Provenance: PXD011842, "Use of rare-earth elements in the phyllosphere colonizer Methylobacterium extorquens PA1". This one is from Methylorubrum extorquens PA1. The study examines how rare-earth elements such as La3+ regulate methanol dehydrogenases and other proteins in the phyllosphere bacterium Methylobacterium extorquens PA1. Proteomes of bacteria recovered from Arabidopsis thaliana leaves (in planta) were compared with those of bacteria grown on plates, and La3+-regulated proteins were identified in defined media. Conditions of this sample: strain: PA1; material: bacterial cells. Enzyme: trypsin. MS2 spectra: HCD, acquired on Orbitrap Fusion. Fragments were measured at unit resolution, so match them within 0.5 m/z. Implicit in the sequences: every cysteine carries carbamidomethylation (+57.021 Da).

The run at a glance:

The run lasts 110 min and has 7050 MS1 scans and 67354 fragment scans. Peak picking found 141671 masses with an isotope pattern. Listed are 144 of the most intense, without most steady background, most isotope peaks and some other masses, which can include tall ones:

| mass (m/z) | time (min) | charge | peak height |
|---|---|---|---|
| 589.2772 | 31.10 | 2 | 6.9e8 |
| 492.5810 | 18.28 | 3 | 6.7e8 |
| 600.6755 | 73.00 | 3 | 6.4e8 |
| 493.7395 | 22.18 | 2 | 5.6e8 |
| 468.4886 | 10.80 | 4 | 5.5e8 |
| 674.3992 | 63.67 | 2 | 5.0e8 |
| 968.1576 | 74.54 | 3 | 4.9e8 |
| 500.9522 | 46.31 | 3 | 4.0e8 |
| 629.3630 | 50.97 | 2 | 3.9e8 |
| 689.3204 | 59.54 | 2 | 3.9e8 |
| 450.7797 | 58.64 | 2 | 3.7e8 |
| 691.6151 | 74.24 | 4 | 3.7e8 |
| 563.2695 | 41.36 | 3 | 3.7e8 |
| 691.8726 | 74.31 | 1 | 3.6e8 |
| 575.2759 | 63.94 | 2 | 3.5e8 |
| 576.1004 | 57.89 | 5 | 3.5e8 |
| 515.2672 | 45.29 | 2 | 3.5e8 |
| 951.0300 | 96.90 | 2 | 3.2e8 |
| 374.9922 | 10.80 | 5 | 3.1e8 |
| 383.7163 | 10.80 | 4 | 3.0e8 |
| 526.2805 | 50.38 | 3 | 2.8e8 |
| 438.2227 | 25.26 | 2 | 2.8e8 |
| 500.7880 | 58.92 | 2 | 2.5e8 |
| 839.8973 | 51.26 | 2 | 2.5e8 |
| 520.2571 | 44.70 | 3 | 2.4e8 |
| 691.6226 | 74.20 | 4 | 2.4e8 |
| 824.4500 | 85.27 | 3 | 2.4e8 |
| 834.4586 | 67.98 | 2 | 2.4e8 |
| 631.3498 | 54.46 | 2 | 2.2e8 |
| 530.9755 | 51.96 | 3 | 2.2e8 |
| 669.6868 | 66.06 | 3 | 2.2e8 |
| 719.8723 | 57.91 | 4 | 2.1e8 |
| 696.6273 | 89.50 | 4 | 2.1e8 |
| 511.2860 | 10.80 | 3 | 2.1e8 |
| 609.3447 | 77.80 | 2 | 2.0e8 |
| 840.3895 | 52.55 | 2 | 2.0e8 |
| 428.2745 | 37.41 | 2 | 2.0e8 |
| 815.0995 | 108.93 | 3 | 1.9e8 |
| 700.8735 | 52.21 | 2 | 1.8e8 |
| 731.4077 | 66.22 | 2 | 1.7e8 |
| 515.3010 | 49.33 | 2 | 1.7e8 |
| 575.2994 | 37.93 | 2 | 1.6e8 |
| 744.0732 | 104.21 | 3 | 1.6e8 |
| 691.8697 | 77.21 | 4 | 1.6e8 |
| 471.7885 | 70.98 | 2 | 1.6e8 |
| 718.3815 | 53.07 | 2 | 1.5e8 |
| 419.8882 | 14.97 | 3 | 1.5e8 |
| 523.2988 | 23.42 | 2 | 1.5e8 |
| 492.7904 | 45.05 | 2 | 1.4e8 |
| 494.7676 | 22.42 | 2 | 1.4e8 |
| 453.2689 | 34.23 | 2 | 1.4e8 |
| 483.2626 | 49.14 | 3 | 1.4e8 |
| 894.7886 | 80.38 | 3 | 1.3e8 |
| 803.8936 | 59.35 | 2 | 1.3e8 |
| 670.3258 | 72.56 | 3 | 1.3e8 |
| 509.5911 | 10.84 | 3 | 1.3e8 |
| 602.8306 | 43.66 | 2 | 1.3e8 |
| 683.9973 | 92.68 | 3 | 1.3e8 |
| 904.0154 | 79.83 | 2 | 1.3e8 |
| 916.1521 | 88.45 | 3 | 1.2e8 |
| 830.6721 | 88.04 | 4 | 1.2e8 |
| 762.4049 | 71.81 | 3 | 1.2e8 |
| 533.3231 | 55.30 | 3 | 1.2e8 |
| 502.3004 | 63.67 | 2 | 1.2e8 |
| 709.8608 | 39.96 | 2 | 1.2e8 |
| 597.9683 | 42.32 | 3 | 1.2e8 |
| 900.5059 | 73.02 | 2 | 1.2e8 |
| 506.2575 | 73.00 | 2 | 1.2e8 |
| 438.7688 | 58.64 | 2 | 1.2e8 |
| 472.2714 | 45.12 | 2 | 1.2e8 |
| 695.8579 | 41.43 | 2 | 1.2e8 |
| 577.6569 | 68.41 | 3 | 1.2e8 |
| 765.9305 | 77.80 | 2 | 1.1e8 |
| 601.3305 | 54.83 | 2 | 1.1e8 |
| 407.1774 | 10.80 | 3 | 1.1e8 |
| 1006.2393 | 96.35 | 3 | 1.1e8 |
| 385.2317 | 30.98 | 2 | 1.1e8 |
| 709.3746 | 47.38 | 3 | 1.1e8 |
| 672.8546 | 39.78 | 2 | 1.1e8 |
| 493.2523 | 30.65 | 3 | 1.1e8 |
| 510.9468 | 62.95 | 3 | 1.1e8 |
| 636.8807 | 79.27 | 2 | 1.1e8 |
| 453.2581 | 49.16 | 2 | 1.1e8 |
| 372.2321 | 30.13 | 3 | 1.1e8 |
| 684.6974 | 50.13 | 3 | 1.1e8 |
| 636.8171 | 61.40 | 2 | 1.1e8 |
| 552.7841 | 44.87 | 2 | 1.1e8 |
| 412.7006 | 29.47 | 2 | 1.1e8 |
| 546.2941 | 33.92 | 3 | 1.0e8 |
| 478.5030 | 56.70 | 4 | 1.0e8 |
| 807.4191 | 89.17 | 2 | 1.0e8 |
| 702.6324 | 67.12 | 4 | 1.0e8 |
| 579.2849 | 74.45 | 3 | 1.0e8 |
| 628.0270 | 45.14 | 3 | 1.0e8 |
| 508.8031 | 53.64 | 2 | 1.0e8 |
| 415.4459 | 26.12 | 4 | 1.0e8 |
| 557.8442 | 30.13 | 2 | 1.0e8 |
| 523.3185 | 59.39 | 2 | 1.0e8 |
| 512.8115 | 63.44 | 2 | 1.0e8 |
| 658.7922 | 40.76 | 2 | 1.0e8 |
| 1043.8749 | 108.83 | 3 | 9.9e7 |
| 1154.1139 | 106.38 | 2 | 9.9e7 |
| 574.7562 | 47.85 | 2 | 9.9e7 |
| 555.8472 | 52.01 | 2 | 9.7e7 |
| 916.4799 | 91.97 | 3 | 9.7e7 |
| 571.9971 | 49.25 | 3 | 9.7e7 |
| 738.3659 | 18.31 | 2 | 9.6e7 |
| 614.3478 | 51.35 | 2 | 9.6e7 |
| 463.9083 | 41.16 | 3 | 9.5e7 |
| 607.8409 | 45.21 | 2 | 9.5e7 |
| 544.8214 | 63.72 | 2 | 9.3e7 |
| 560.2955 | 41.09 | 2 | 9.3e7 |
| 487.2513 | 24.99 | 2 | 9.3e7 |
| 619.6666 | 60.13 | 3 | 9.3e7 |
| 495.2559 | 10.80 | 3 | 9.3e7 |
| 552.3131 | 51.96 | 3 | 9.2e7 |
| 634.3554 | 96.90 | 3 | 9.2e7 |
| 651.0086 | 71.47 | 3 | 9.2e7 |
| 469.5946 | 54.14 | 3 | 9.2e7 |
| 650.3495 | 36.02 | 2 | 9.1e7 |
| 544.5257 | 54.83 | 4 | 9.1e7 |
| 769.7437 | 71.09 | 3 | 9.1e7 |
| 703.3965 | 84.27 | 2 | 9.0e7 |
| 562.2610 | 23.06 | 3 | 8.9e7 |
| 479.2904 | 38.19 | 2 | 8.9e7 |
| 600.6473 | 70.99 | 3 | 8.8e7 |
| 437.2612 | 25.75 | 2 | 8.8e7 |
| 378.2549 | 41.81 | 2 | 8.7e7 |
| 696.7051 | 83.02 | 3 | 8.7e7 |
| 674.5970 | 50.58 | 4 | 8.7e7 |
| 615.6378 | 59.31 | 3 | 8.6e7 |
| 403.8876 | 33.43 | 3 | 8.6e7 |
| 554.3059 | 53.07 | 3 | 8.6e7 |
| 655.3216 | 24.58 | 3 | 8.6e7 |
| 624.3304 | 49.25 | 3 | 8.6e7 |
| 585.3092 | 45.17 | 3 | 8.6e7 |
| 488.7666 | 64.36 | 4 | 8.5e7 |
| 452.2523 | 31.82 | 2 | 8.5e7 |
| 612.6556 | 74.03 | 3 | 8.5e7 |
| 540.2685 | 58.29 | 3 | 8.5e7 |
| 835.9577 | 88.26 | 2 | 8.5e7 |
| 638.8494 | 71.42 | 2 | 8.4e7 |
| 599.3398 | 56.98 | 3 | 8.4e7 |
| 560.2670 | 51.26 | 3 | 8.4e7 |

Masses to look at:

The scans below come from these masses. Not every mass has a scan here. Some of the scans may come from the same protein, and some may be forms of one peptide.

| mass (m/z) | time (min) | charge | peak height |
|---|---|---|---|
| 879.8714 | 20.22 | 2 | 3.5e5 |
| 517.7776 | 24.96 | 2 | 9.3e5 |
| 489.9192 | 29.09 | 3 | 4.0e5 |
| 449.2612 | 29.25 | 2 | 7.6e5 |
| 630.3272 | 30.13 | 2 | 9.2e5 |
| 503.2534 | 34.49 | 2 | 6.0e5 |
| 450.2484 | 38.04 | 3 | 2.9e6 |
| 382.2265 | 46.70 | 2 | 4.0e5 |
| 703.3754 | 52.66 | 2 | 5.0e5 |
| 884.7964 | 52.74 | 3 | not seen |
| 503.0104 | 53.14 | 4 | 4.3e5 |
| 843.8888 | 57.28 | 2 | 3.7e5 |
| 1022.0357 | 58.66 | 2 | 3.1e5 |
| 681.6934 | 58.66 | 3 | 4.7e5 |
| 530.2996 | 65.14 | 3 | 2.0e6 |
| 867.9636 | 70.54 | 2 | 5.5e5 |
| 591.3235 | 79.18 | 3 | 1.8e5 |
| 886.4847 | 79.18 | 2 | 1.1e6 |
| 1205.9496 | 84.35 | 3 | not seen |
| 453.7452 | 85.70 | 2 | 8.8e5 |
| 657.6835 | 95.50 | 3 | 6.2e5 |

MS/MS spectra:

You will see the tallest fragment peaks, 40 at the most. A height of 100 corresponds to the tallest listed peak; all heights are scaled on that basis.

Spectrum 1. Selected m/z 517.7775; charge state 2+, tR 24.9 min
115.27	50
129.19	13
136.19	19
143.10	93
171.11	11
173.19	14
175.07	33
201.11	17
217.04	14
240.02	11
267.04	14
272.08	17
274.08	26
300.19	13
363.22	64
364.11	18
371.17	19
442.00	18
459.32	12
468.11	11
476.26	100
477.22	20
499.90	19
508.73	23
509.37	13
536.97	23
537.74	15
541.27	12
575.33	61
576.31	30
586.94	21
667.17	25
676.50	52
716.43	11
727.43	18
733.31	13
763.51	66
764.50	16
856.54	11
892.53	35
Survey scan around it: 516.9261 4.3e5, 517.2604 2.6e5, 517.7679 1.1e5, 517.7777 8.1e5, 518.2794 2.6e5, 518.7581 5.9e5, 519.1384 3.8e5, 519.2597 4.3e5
Fragment matches:
m/z 175.07: y1+ +R
m/z 363.22: y3+ +ST
m/z 476.26: y4+ +L
m/z 575.33: y5+ +V
m/z 676.50: y6+ +T
m/z 763.51: y7+ +S
m/z 892.53: y8+ +E
m/z 143.10: b2+ +AA
m/z 272.08: b3+ +E
m/z 459.32: y4-NH3+
m/z 541.27: b6-H2O+
m/z 115.27: a2+
m/z 508.73: parent-H2O++
m/z 364.11: y3+ 13C
m/z 477.22: y4+ 13C
m/z 576.31: y5+ 13C
m/z 764.50: y7+ 13C
Peptide call: AAESTVLSTR, very high
From: TolC family outer membrane protein (KEC54_26850, A0AAX3WGI4, Methylorubrum extorquens)

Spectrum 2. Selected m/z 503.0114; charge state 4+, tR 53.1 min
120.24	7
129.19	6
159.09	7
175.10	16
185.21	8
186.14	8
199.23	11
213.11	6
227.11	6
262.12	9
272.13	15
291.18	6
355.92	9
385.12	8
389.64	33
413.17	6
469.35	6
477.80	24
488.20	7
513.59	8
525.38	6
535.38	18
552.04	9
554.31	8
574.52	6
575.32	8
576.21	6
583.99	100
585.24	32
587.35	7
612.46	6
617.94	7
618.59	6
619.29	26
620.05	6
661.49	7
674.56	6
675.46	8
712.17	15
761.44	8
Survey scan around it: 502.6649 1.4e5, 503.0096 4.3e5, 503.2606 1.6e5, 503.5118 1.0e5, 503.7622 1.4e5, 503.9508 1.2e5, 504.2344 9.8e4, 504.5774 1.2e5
Fragment matches:
m/z 175.10: y1+ +R
m/z 291.18: y4++ +IRH
m/z 355.92: y5++ +E
m/z 477.80: y7++ +ED
m/z 535.38: y8++ +D
m/z 583.99: y9++ +P
m/z 389.64: y9+++
m/z 619.29: y10++ +A
m/z 712.17: y12++ +GQ
m/z 761.44: y13++ +V
m/z 227.11: b2+ +LL
m/z 488.20: b4+ +FN
m/z 587.35: b5+ +V
m/z 199.23: a2+
m/z 120.24: Imm-F
Peptide call: LLFNVGQAPDEDEIRHR, very high
From: Transcriptional regulator, TetR family (Mchl_4471, B7KND0, Methylorubrum extorquens)

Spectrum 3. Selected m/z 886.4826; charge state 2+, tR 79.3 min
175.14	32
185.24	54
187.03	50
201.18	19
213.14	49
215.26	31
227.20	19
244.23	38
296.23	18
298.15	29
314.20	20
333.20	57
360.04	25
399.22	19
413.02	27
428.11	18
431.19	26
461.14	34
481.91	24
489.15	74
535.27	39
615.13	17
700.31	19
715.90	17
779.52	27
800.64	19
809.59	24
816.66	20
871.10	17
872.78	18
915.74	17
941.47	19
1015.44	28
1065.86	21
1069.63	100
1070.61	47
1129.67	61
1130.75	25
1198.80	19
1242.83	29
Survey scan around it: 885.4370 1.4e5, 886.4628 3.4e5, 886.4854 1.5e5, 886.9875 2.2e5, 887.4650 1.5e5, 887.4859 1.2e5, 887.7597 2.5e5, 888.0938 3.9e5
Fragment matches:
m/z 333.20: y3+ +SAR
m/z 816.66: y7+
m/z 1015.44: y9+ +AQ
m/z 1129.67: y10+ +N
m/z 1242.83: y11+ +L
m/z 431.19: b4+
m/z 185.24: b2-H2O+
m/z 298.15: b3-H2O+
m/z 175.14: y1+ or a2+
m/z 1130.75: y10+ 13C
Peptide call: TTLDVLNAQQELLSAR, high
From: TolC family outer membrane protein (KEC54_26850, A0AAX3WGI4, Methylorubrum extorquens)

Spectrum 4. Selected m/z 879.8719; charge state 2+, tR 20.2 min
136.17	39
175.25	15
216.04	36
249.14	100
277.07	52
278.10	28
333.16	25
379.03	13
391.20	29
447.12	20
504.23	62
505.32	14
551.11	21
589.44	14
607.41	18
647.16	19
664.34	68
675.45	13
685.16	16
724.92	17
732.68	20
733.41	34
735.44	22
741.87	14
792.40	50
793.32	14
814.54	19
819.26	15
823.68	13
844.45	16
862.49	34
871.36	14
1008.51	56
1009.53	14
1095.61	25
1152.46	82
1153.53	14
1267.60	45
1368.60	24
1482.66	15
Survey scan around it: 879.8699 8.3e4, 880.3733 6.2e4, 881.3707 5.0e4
Fragment matches:
m/z 175.25: y1+ +R
m/z 333.16: y3+ +GT
m/z 447.12: y4+ +N
m/z 504.23: y5+ +G
m/z 735.44: y7+ +AC
m/z 792.40: y8+ +G
m/z 1008.51: y10+ +ES
m/z 1152.46: y12+ +GS
m/z 1267.60: y13+ +D
m/z 1368.60: y14+ +T
m/z 685.16: y14++
m/z 1482.66: y15+ +N
m/z 741.87: y15++
m/z 823.68: y16++ +Y
m/z 277.07: b2+ +IY
m/z 391.20: b3+ +N
m/z 607.41: b5+ +TD
m/z 814.54: y16-H2O++
m/z 589.44: b5-H2O+
m/z 733.41: b7-H2O+
m/z 249.14: a2+
m/z 647.16: b6-NH3+ or y6-NH3+
m/z 664.34: y6+ or b6+
m/z 862.49: b8-H2O+ or y9-NH3+
m/z 1095.61: b11+ or y11+
m/z 136.17: Imm-Y
m/z 505.32: y5+ 13C
m/z 793.32: y8+ 13C
m/z 1009.53: y10+ 13C
m/z 1153.53: y12+ 13C
Peptide call: IYNTDGSESGACGNGTR, very high
From: Diaminopimelate epimerase (dapF, A9W6A5, Methylorubrum extorquens)

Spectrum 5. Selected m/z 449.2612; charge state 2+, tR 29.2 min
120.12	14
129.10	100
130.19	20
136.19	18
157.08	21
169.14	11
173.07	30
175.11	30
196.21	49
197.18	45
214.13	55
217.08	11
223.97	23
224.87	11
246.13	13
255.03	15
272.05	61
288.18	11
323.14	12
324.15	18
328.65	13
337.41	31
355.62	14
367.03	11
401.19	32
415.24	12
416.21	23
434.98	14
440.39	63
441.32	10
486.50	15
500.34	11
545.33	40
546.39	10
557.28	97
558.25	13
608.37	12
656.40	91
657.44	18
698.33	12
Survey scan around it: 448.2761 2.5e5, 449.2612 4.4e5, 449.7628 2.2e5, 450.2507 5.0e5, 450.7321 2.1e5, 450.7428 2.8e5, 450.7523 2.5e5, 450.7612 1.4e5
Fragment matches:
m/z 175.11: y1+ +R
m/z 272.05: y2+ +P
m/z 401.19: y3+ +E
m/z 500.34: y4+ +V
m/z 557.28: y5+ +G
m/z 656.40: y6+ +V
m/z 328.65: y6++
m/z 157.08: y1-H2O+
m/z 323.14: b3-H2O+
m/z 324.15: b3-NH3+
m/z 608.37: b6-H2O+
m/z 214.13: a2+
m/z 440.39: parent-H2O++
m/z 558.25: y5+ 13C
m/z 657.44: y6+ 13C
Peptide call: QIVGVEPR, very high
From: TolC family outer membrane protein (KEC54_26850, A0AAX3WGI4, Methylorubrum extorquens)

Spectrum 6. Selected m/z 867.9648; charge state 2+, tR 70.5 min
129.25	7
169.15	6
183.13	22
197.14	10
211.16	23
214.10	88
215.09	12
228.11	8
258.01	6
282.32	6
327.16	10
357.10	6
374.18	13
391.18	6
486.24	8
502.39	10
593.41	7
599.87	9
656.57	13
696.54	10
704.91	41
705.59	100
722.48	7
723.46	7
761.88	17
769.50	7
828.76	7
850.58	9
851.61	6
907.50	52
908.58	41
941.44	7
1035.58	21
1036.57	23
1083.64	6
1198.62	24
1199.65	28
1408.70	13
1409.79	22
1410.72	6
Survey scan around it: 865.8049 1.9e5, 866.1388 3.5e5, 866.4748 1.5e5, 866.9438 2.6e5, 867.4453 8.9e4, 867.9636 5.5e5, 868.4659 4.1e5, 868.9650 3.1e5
Fragment matches:
m/z 593.41: y5+
m/z 722.48: y6+ +E
m/z 850.58: y8+ +GA
m/z 907.50: y9+ +G
m/z 1035.58: y10+ +Q
m/z 1198.62: y11+ +Y
m/z 599.87: y11++
m/z 656.57: y12++ +L
m/z 1408.70: y13+ +P
m/z 704.91: y13++
m/z 761.88: y14++ +I
m/z 214.10: b2+ +VN
m/z 327.16: b3+ +I
m/z 197.14: b2-NH3+
m/z 851.61: y8+ 13C
Peptide call: VNIPLYQGGAEYAAIR, very high
From: TolC family outer membrane protein (KEC54_26850, A0AAX3WGI4, Methylorubrum extorquens)

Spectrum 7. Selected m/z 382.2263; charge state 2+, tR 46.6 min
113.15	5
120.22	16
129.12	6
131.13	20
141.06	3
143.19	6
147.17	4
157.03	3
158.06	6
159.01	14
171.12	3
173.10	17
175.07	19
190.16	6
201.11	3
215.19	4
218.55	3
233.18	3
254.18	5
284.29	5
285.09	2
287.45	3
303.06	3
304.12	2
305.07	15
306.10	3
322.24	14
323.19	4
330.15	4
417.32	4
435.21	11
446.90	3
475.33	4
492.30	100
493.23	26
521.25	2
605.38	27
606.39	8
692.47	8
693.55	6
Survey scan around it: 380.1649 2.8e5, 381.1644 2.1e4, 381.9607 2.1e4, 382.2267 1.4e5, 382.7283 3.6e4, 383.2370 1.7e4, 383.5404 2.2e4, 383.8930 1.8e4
Fragment matches:
m/z 175.07: y1+ +R
m/z 322.24: y2+ +F
m/z 435.21: y3+ +I
m/z 492.30: y4+ +G
m/z 605.38: y5+ +I
m/z 692.47: y6+ +S
m/z 159.01: b2+ +AS
m/z 157.03: y1-H2O+
m/z 158.06: y1-NH3+
m/z 305.07: y2-NH3+
m/z 417.32: y3-H2O+
m/z 475.33: y4-NH3+
m/z 141.06: b2-H2O+
m/z 254.18: b3-H2O+
m/z 131.13: a2+
m/z 120.22: Imm-F
m/z 493.23: y4+ 13C
m/z 606.39: y5+ 13C
Peptide call: ASIGIFR, very high
From: TolC family outer membrane protein (KEC54_26850, A0AAX3WGI4, Methylorubrum extorquens)

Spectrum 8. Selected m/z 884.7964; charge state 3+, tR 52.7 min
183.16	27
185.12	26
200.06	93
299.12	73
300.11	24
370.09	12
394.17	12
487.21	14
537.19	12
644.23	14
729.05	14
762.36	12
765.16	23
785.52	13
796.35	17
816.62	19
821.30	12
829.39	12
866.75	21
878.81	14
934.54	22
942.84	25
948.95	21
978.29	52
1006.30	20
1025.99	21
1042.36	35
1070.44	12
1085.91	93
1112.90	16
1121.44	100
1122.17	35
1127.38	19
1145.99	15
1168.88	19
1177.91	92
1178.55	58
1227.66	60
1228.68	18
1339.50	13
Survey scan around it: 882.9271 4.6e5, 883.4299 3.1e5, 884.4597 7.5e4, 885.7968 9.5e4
Fragment matches:
m/z 816.62: y7+
m/z 765.16: y14++
m/z 829.39: y15++ +Q
m/z 942.84: y17++ +QV
m/z 978.29: y18++ +A
m/z 1042.36: y19++ +Q
m/z 1085.91: y20++ +S
m/z 1121.44: y21++ +A
m/z 1177.91: y22++ +I
m/z 785.52: y22+++
m/z 200.06: b2+ +AQ
m/z 299.12: b3+ +V
m/z 487.21: y4-NH3+
m/z 183.16: b2-NH3+
m/z 394.17: b4-H2O+
Peptide call: AQVIASQAQVQANEVALN[Deamidated]GVREEAR, very low
From: TolC family outer membrane protein (KEC54_26850, A0AAX3WGI4, Methylorubrum extorquens), if the peptide is right

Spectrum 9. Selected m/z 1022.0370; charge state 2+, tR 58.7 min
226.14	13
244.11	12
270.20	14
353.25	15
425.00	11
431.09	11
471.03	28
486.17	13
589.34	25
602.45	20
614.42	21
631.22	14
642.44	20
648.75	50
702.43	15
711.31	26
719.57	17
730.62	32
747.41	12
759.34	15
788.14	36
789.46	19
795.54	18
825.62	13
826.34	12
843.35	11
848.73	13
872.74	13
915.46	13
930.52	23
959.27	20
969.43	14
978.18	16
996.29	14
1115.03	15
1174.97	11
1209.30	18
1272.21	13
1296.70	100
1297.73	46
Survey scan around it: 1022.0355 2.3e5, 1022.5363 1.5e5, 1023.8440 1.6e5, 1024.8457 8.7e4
Fragment matches:
m/z 431.09: y3+ +QQR
m/z 759.34: y7+
m/z 1296.70: y12+
m/z 648.75: y12++
m/z 730.62: y13++ +Y
m/z 915.46: y17++
m/z 471.03: b5+
m/z 747.41: b7+ +LY
m/z 826.34: b8-H2O+
m/z 1297.73: y12+ 13C
Peptide call: VNEGALYPQAQITGAVQQR, high
From: TolC family outer membrane protein (KEC54_26850, A0AAX3WGI4, Methylorubrum extorquens)

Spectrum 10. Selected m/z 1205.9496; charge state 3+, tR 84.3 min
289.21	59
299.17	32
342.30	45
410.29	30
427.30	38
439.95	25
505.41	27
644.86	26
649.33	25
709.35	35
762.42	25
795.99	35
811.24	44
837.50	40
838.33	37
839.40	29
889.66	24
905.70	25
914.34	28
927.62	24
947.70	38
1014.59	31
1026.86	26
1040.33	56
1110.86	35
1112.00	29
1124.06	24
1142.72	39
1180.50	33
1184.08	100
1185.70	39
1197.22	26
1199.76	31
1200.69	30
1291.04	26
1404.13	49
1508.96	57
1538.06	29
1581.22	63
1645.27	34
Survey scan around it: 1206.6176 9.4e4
Fragment matches:
m/z 289.21: y2+ +NR
m/z 505.41: y4+ +TD
m/z 837.50: y7+ +GFQ
m/z 1110.86: y21++
m/z 1404.13: y26++
m/z 1508.96: y28++ +PI
m/z 1538.06: y29++ +G
m/z 1581.22: y30++ +S
m/z 1645.27: y32++ +GA
m/z 762.42: y6-H2O+
Peptide call: IGGVGASGPIN[Deamidated]LTTRPGGAGLTINQNVFDGFQTDNR, very low; else IGGVGASGPINLTTRPGGAGLTINQNVFDGFQTDNR as its M+1 isotope, very low; else IGGVGASGPINLTTRPGGAGLTINQN[Deamidated]VFDGFQTDNR, very low; else IGGVGASGPINLTTRPGGAGLTIN[Deamidated]QNVFDGFQTDNR, very low
From: TolC family outer membrane protein (KEC54_26850, A0AAX3WGI4, Methylorubrum extorquens), if the peptide is right

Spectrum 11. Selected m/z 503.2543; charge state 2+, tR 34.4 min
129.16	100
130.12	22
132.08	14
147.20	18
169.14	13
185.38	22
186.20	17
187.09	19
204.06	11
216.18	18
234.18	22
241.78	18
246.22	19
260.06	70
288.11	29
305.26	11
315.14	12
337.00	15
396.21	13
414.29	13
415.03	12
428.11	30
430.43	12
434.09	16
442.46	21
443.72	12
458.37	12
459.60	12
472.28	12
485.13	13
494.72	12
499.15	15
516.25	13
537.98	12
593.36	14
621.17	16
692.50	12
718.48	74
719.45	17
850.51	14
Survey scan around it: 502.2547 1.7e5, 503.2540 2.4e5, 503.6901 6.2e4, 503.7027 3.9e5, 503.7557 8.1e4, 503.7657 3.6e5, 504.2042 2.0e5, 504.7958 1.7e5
Fragment matches:
m/z 147.20: y1+ +K
m/z 234.18: y2+ +S
m/z 305.26: y3+ +A
m/z 434.09: y4+ +E
m/z 718.48: y7+ +GNL
m/z 288.11: b2+ +TW
m/z 129.16: y1-H2O+
m/z 216.18: y2-H2O+
m/z 260.06: a2+
m/z 719.45: y7+ 13C
Peptide call: TWGNLEASK, very high
From: TolC family outer membrane protein (KEC54_26850, A0AAX3WGI4, Methylorubrum extorquens)

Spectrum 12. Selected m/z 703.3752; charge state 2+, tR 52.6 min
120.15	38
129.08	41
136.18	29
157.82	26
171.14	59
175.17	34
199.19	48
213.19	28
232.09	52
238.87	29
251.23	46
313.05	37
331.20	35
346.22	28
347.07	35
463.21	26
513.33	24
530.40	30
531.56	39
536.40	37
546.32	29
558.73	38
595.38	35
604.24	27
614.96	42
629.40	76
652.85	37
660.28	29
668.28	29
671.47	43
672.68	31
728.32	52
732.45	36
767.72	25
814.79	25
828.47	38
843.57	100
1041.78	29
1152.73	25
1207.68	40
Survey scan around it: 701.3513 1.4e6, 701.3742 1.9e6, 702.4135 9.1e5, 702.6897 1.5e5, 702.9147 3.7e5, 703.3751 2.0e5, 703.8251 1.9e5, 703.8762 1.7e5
Fragment matches:
m/z 175.17: y1+ +R
m/z 232.09: y2+ +G
m/z 331.20: y3+ +V
m/z 530.40: y5+ +QA
m/z 629.40: y6+ +V
m/z 728.32: y7+ +V
m/z 843.57: y8+ +D
m/z 1207.68: y11+ +NSY
m/z 604.24: y11++
m/z 199.19: b2+ +VV
m/z 313.05: b3+ +N
m/z 513.33: y5-NH3+
m/z 546.32: b5-NH3+
m/z 660.28: b6-H2O+
m/z 171.14: a2+
m/z 136.18: Imm-Y
Peptide call: VVNSYDVVQAVGR, very high
From: TolC family outer membrane protein (KEC54_26850, A0AAX3WGI4, Methylorubrum extorquens)

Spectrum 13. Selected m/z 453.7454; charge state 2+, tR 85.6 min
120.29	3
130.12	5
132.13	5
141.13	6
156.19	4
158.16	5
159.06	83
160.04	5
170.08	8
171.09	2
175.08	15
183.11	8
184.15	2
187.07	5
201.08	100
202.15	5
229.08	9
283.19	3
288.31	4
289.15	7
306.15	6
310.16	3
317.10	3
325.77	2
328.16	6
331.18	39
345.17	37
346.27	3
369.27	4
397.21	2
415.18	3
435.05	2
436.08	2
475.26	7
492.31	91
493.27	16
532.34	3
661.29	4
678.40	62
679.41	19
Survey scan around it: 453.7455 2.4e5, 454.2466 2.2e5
Fragment matches:
m/z 175.08: y1+ +R
m/z 288.31: y2+ +L
m/z 345.17: y3+ +G
m/z 492.31: y4+ +F
m/z 678.40: y5+ +W
m/z 229.08: b2+ +DL
m/z 415.18: b3+ +W
m/z 328.16: y3-NH3+
m/z 475.26: y4-NH3+
m/z 661.29: y5-NH3+
m/z 397.21: b3-H2O+
m/z 201.08: a2+
m/z 159.06: Imm-W
m/z 493.27: y4+ 13C
m/z 679.41: y5+ 13C
Peptide call: DLWFGLR, very high
From: TolC family outer membrane protein (KEC54_26850, A0AAX3WGI4, Methylorubrum extorquens)

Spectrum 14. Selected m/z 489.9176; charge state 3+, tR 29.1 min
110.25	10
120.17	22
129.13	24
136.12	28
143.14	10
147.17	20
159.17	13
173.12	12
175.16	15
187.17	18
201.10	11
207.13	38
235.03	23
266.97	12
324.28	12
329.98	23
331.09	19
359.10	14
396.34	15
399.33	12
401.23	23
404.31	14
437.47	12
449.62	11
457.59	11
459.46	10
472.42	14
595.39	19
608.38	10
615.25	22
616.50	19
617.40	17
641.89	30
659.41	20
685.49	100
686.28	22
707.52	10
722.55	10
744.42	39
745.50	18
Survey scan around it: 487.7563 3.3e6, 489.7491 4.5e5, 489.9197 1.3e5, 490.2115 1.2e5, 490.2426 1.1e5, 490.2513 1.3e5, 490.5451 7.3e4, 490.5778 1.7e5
Fragment matches: no ion series assigned
Peptide call: no confident match

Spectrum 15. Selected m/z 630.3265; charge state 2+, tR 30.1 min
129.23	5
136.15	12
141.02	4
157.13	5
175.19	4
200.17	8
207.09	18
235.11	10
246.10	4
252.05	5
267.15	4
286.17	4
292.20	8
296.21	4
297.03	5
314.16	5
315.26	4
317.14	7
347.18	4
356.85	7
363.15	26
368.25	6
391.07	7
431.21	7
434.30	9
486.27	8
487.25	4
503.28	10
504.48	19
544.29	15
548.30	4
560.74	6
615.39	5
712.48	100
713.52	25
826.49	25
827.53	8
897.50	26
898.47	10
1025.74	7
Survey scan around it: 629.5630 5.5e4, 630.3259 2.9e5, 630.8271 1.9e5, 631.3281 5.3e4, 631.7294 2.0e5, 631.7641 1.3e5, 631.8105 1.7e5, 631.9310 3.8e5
Fragment matches:
m/z 175.19: y1+ +R
m/z 246.10: y2+ +A
m/z 317.14: y3+ +A
m/z 431.21: y4+ +N
m/z 544.29: y5+ +L
m/z 615.39: y6+ +A
m/z 712.48: y7+ +P
m/z 356.85: y7++
m/z 826.49: y8+ +N
m/z 897.50: y9+ +A
m/z 235.11: b2+ +AY
m/z 363.15: b3+ +Q
m/z 434.30: b4+ +A
m/z 548.30: b5+ +N
m/z 157.13: y1-H2O+
m/z 207.09: a2+
m/z 136.15: Imm-Y
m/z 713.52: y7+ 13C
m/z 827.53: y8+ 13C
m/z 898.47: y9+ 13C
Peptide call: AYQANPALNAAR, very high
From: TolC family outer membrane protein (KEC54_26850, A0AAX3WGI4, Methylorubrum extorquens)

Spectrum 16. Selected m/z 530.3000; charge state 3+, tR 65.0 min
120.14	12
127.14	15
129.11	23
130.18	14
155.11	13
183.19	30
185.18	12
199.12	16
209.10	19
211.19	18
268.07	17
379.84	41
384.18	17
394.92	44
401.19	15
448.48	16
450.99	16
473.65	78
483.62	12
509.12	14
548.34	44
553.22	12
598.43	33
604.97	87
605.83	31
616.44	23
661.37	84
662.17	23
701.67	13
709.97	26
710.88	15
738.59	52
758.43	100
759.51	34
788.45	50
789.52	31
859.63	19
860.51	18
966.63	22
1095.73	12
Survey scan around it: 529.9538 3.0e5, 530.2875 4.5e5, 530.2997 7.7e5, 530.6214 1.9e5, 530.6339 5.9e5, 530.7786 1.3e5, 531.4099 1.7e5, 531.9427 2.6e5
Fragment matches:
m/z 401.19: y3+ +PER
m/z 548.34: y4+ +F
m/z 661.37: y5+ +I
m/z 758.43: y6+ +P
m/z 379.84: y6++
m/z 448.48: y7++ +H
m/z 966.63: y8+ +A
m/z 483.62: y8++
m/z 604.97: y10++ +LE
m/z 709.97: y12++ +PL
m/z 473.65: y12+++
m/z 738.59: y13++ +G
m/z 268.07: b3+ +IGP
m/z 384.18: y3-NH3+
m/z 120.14: Imm-F
m/z 662.17: y5+ 13C
m/z 759.51: y6+ 13C
Peptide call: IGPLLEAHPIFPER, very high
From: Diaminopimelate epimerase (dapF, A9W6A5, Methylorubrum extorquens)

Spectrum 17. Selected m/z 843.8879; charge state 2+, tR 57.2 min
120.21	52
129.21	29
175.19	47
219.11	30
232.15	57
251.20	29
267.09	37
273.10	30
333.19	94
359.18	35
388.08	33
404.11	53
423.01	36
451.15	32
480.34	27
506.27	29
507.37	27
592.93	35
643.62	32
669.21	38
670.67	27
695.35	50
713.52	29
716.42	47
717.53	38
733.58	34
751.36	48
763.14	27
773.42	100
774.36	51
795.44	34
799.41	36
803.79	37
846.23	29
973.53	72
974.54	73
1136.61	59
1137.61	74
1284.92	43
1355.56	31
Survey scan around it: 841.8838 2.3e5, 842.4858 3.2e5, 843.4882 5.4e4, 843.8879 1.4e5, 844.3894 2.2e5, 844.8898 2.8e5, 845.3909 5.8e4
Fragment matches:
m/z 175.19: y1+ +R
m/z 232.15: y2+ +G
m/z 716.42: y7+
m/z 773.42: y8+ +G
m/z 423.01: y9++ +A
m/z 973.53: y10+ +E
m/z 1136.61: y11+ +Y
m/z 333.19: b3+ +FGQ
m/z 404.11: b4+ +A
m/z 774.36: y8+ 13C
Peptide call: FGQAFYEAGPACGVGR, very high
From: Transcriptional regulator, TetR family (Mchl_4471, B7KND0, Methylorubrum extorquens)

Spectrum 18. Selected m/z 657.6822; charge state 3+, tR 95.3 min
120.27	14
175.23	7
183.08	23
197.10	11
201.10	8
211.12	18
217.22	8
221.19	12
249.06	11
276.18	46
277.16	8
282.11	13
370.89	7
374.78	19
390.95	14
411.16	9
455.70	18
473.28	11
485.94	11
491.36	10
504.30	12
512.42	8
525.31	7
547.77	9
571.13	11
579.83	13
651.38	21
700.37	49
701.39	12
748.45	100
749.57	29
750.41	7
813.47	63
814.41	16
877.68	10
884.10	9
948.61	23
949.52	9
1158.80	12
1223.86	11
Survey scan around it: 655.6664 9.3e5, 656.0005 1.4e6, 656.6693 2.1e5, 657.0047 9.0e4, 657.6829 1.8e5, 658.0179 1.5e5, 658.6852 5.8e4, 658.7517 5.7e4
Fragment matches:
m/z 175.23: y1+ +R
m/z 276.18: y2+ +T
m/z 504.30: y4+ +LD
m/z 651.38: y5+ +F
m/z 748.45: y6+ +P
m/z 374.78: y6++
m/z 877.68: y7+ +E
m/z 948.61: y8+ +A
m/z 1158.80: y10+ +PL
m/z 579.83: y10++
m/z 700.37: b5+
m/z 813.47: b6+ +I
m/z 455.70: b7++ +P
m/z 512.42: b8++ +L
m/z 547.77: b9++ +A
m/z 120.27: Imm-F
m/z 701.39: b5+ 13C
m/z 749.57: y6+ 13C
m/z 814.41: b6+ 13C
m/z 949.52: y8+ 13C
Peptide call: LRWDEIPLAEPFLDTR, very high
From: Diaminopimelate epimerase (dapF, A9W6A5, Methylorubrum extorquens)

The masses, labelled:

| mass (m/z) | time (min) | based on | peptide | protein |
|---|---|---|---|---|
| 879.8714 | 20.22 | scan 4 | IYNTDGSESGACGNGTR | dapF |
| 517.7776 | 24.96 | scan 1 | AAESTVLSTR | TolC family outer membrane protein (A0AAX3WGI4) |
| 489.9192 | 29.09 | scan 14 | unassigned | - |
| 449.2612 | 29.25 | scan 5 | QIVGVEPR | TolC family outer membrane protein (A0AAX3WGI4) |
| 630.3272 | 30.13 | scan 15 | AYQANPALNAAR | TolC family outer membrane protein (A0AAX3WGI4) |
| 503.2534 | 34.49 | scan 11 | TWGNLEASK | TolC family outer membrane protein (A0AAX3WGI4) |
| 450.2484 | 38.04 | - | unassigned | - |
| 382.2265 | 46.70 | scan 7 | ASIGIFR | TolC family outer membrane protein (A0AAX3WGI4) |
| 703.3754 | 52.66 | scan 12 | VVNSYDVVQAVGR | TolC family outer membrane protein (A0AAX3WGI4) |
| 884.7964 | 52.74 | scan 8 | AQVIASQAQVQANEVALN[Deamidated]GVREEAR (only a guess) | TolC family outer membrane protein (A0AAX3WGI4), if the peptide is right |
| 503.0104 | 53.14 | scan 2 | LLFNVGQAPDEDEIRHR | Transcriptional regulator, TetR family (B7KND0) |
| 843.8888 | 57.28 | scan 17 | FGQAFYEAGPACGVGR | Transcriptional regulator, TetR family (B7KND0) |
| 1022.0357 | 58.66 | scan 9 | VNEGALYPQAQITGAVQQR | TolC family outer membrane protein (A0AAX3WGI4) |
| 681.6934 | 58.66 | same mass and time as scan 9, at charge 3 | VNEGALYPQAQITGAVQQR | TolC family outer membrane protein (A0AAX3WGI4) |
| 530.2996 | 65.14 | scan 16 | IGPLLEAHPIFPER | dapF |
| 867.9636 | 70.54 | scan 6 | VNIPLYQGGAEYAAIR | TolC family outer membrane protein (A0AAX3WGI4) |
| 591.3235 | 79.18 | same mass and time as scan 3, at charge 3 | TTLDVLNAQQELLSAR | TolC family outer membrane protein (A0AAX3WGI4) |
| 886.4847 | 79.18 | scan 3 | TTLDVLNAQQELLSAR | TolC family outer membrane protein (A0AAX3WGI4) |
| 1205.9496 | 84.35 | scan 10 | IGGVGASGPIN[Deamidated]LTTRPGGAGLTINQNVFDGFQTDNR (only a guess) | TolC family outer membrane protein (A0AAX3WGI4), if the peptide is right |
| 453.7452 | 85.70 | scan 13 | DLWFGLR | TolC family outer membrane protein (A0AAX3WGI4) |
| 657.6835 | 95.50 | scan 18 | LRWDEIPLAEPFLDTR | dapF |

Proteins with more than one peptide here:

- Scans 1, 3, 5, 6, 7, 9, 11, 12, 13 and 15: 10 peptides of TolC family outer membrane protein (KEC54_26850, A0AAX3WGI4, Methylorubrum extorquens). These scans cover residues 77-88, 162-171, 253-267, 313-331, 350-365, 392-400, 430-445, 456-468 and 492-498 of its 503 residues. Scans 8 and 10 may belong here too.
- Scans 2 and 17: 2 peptides of Transcriptional regulator, TetR family (Mchl_4471, B7KND0, Methylorubrum extorquens). These scans cover residues 133-148 and 186-202 of its 220 residues.
- Scans 4, 16 and 18: 3 peptides of Diaminopimelate epimerase (dapF, A9W6A5, Methylorubrum extorquens). These scans cover residues 67-83, 132-147 and 190-203 of its 296 residues.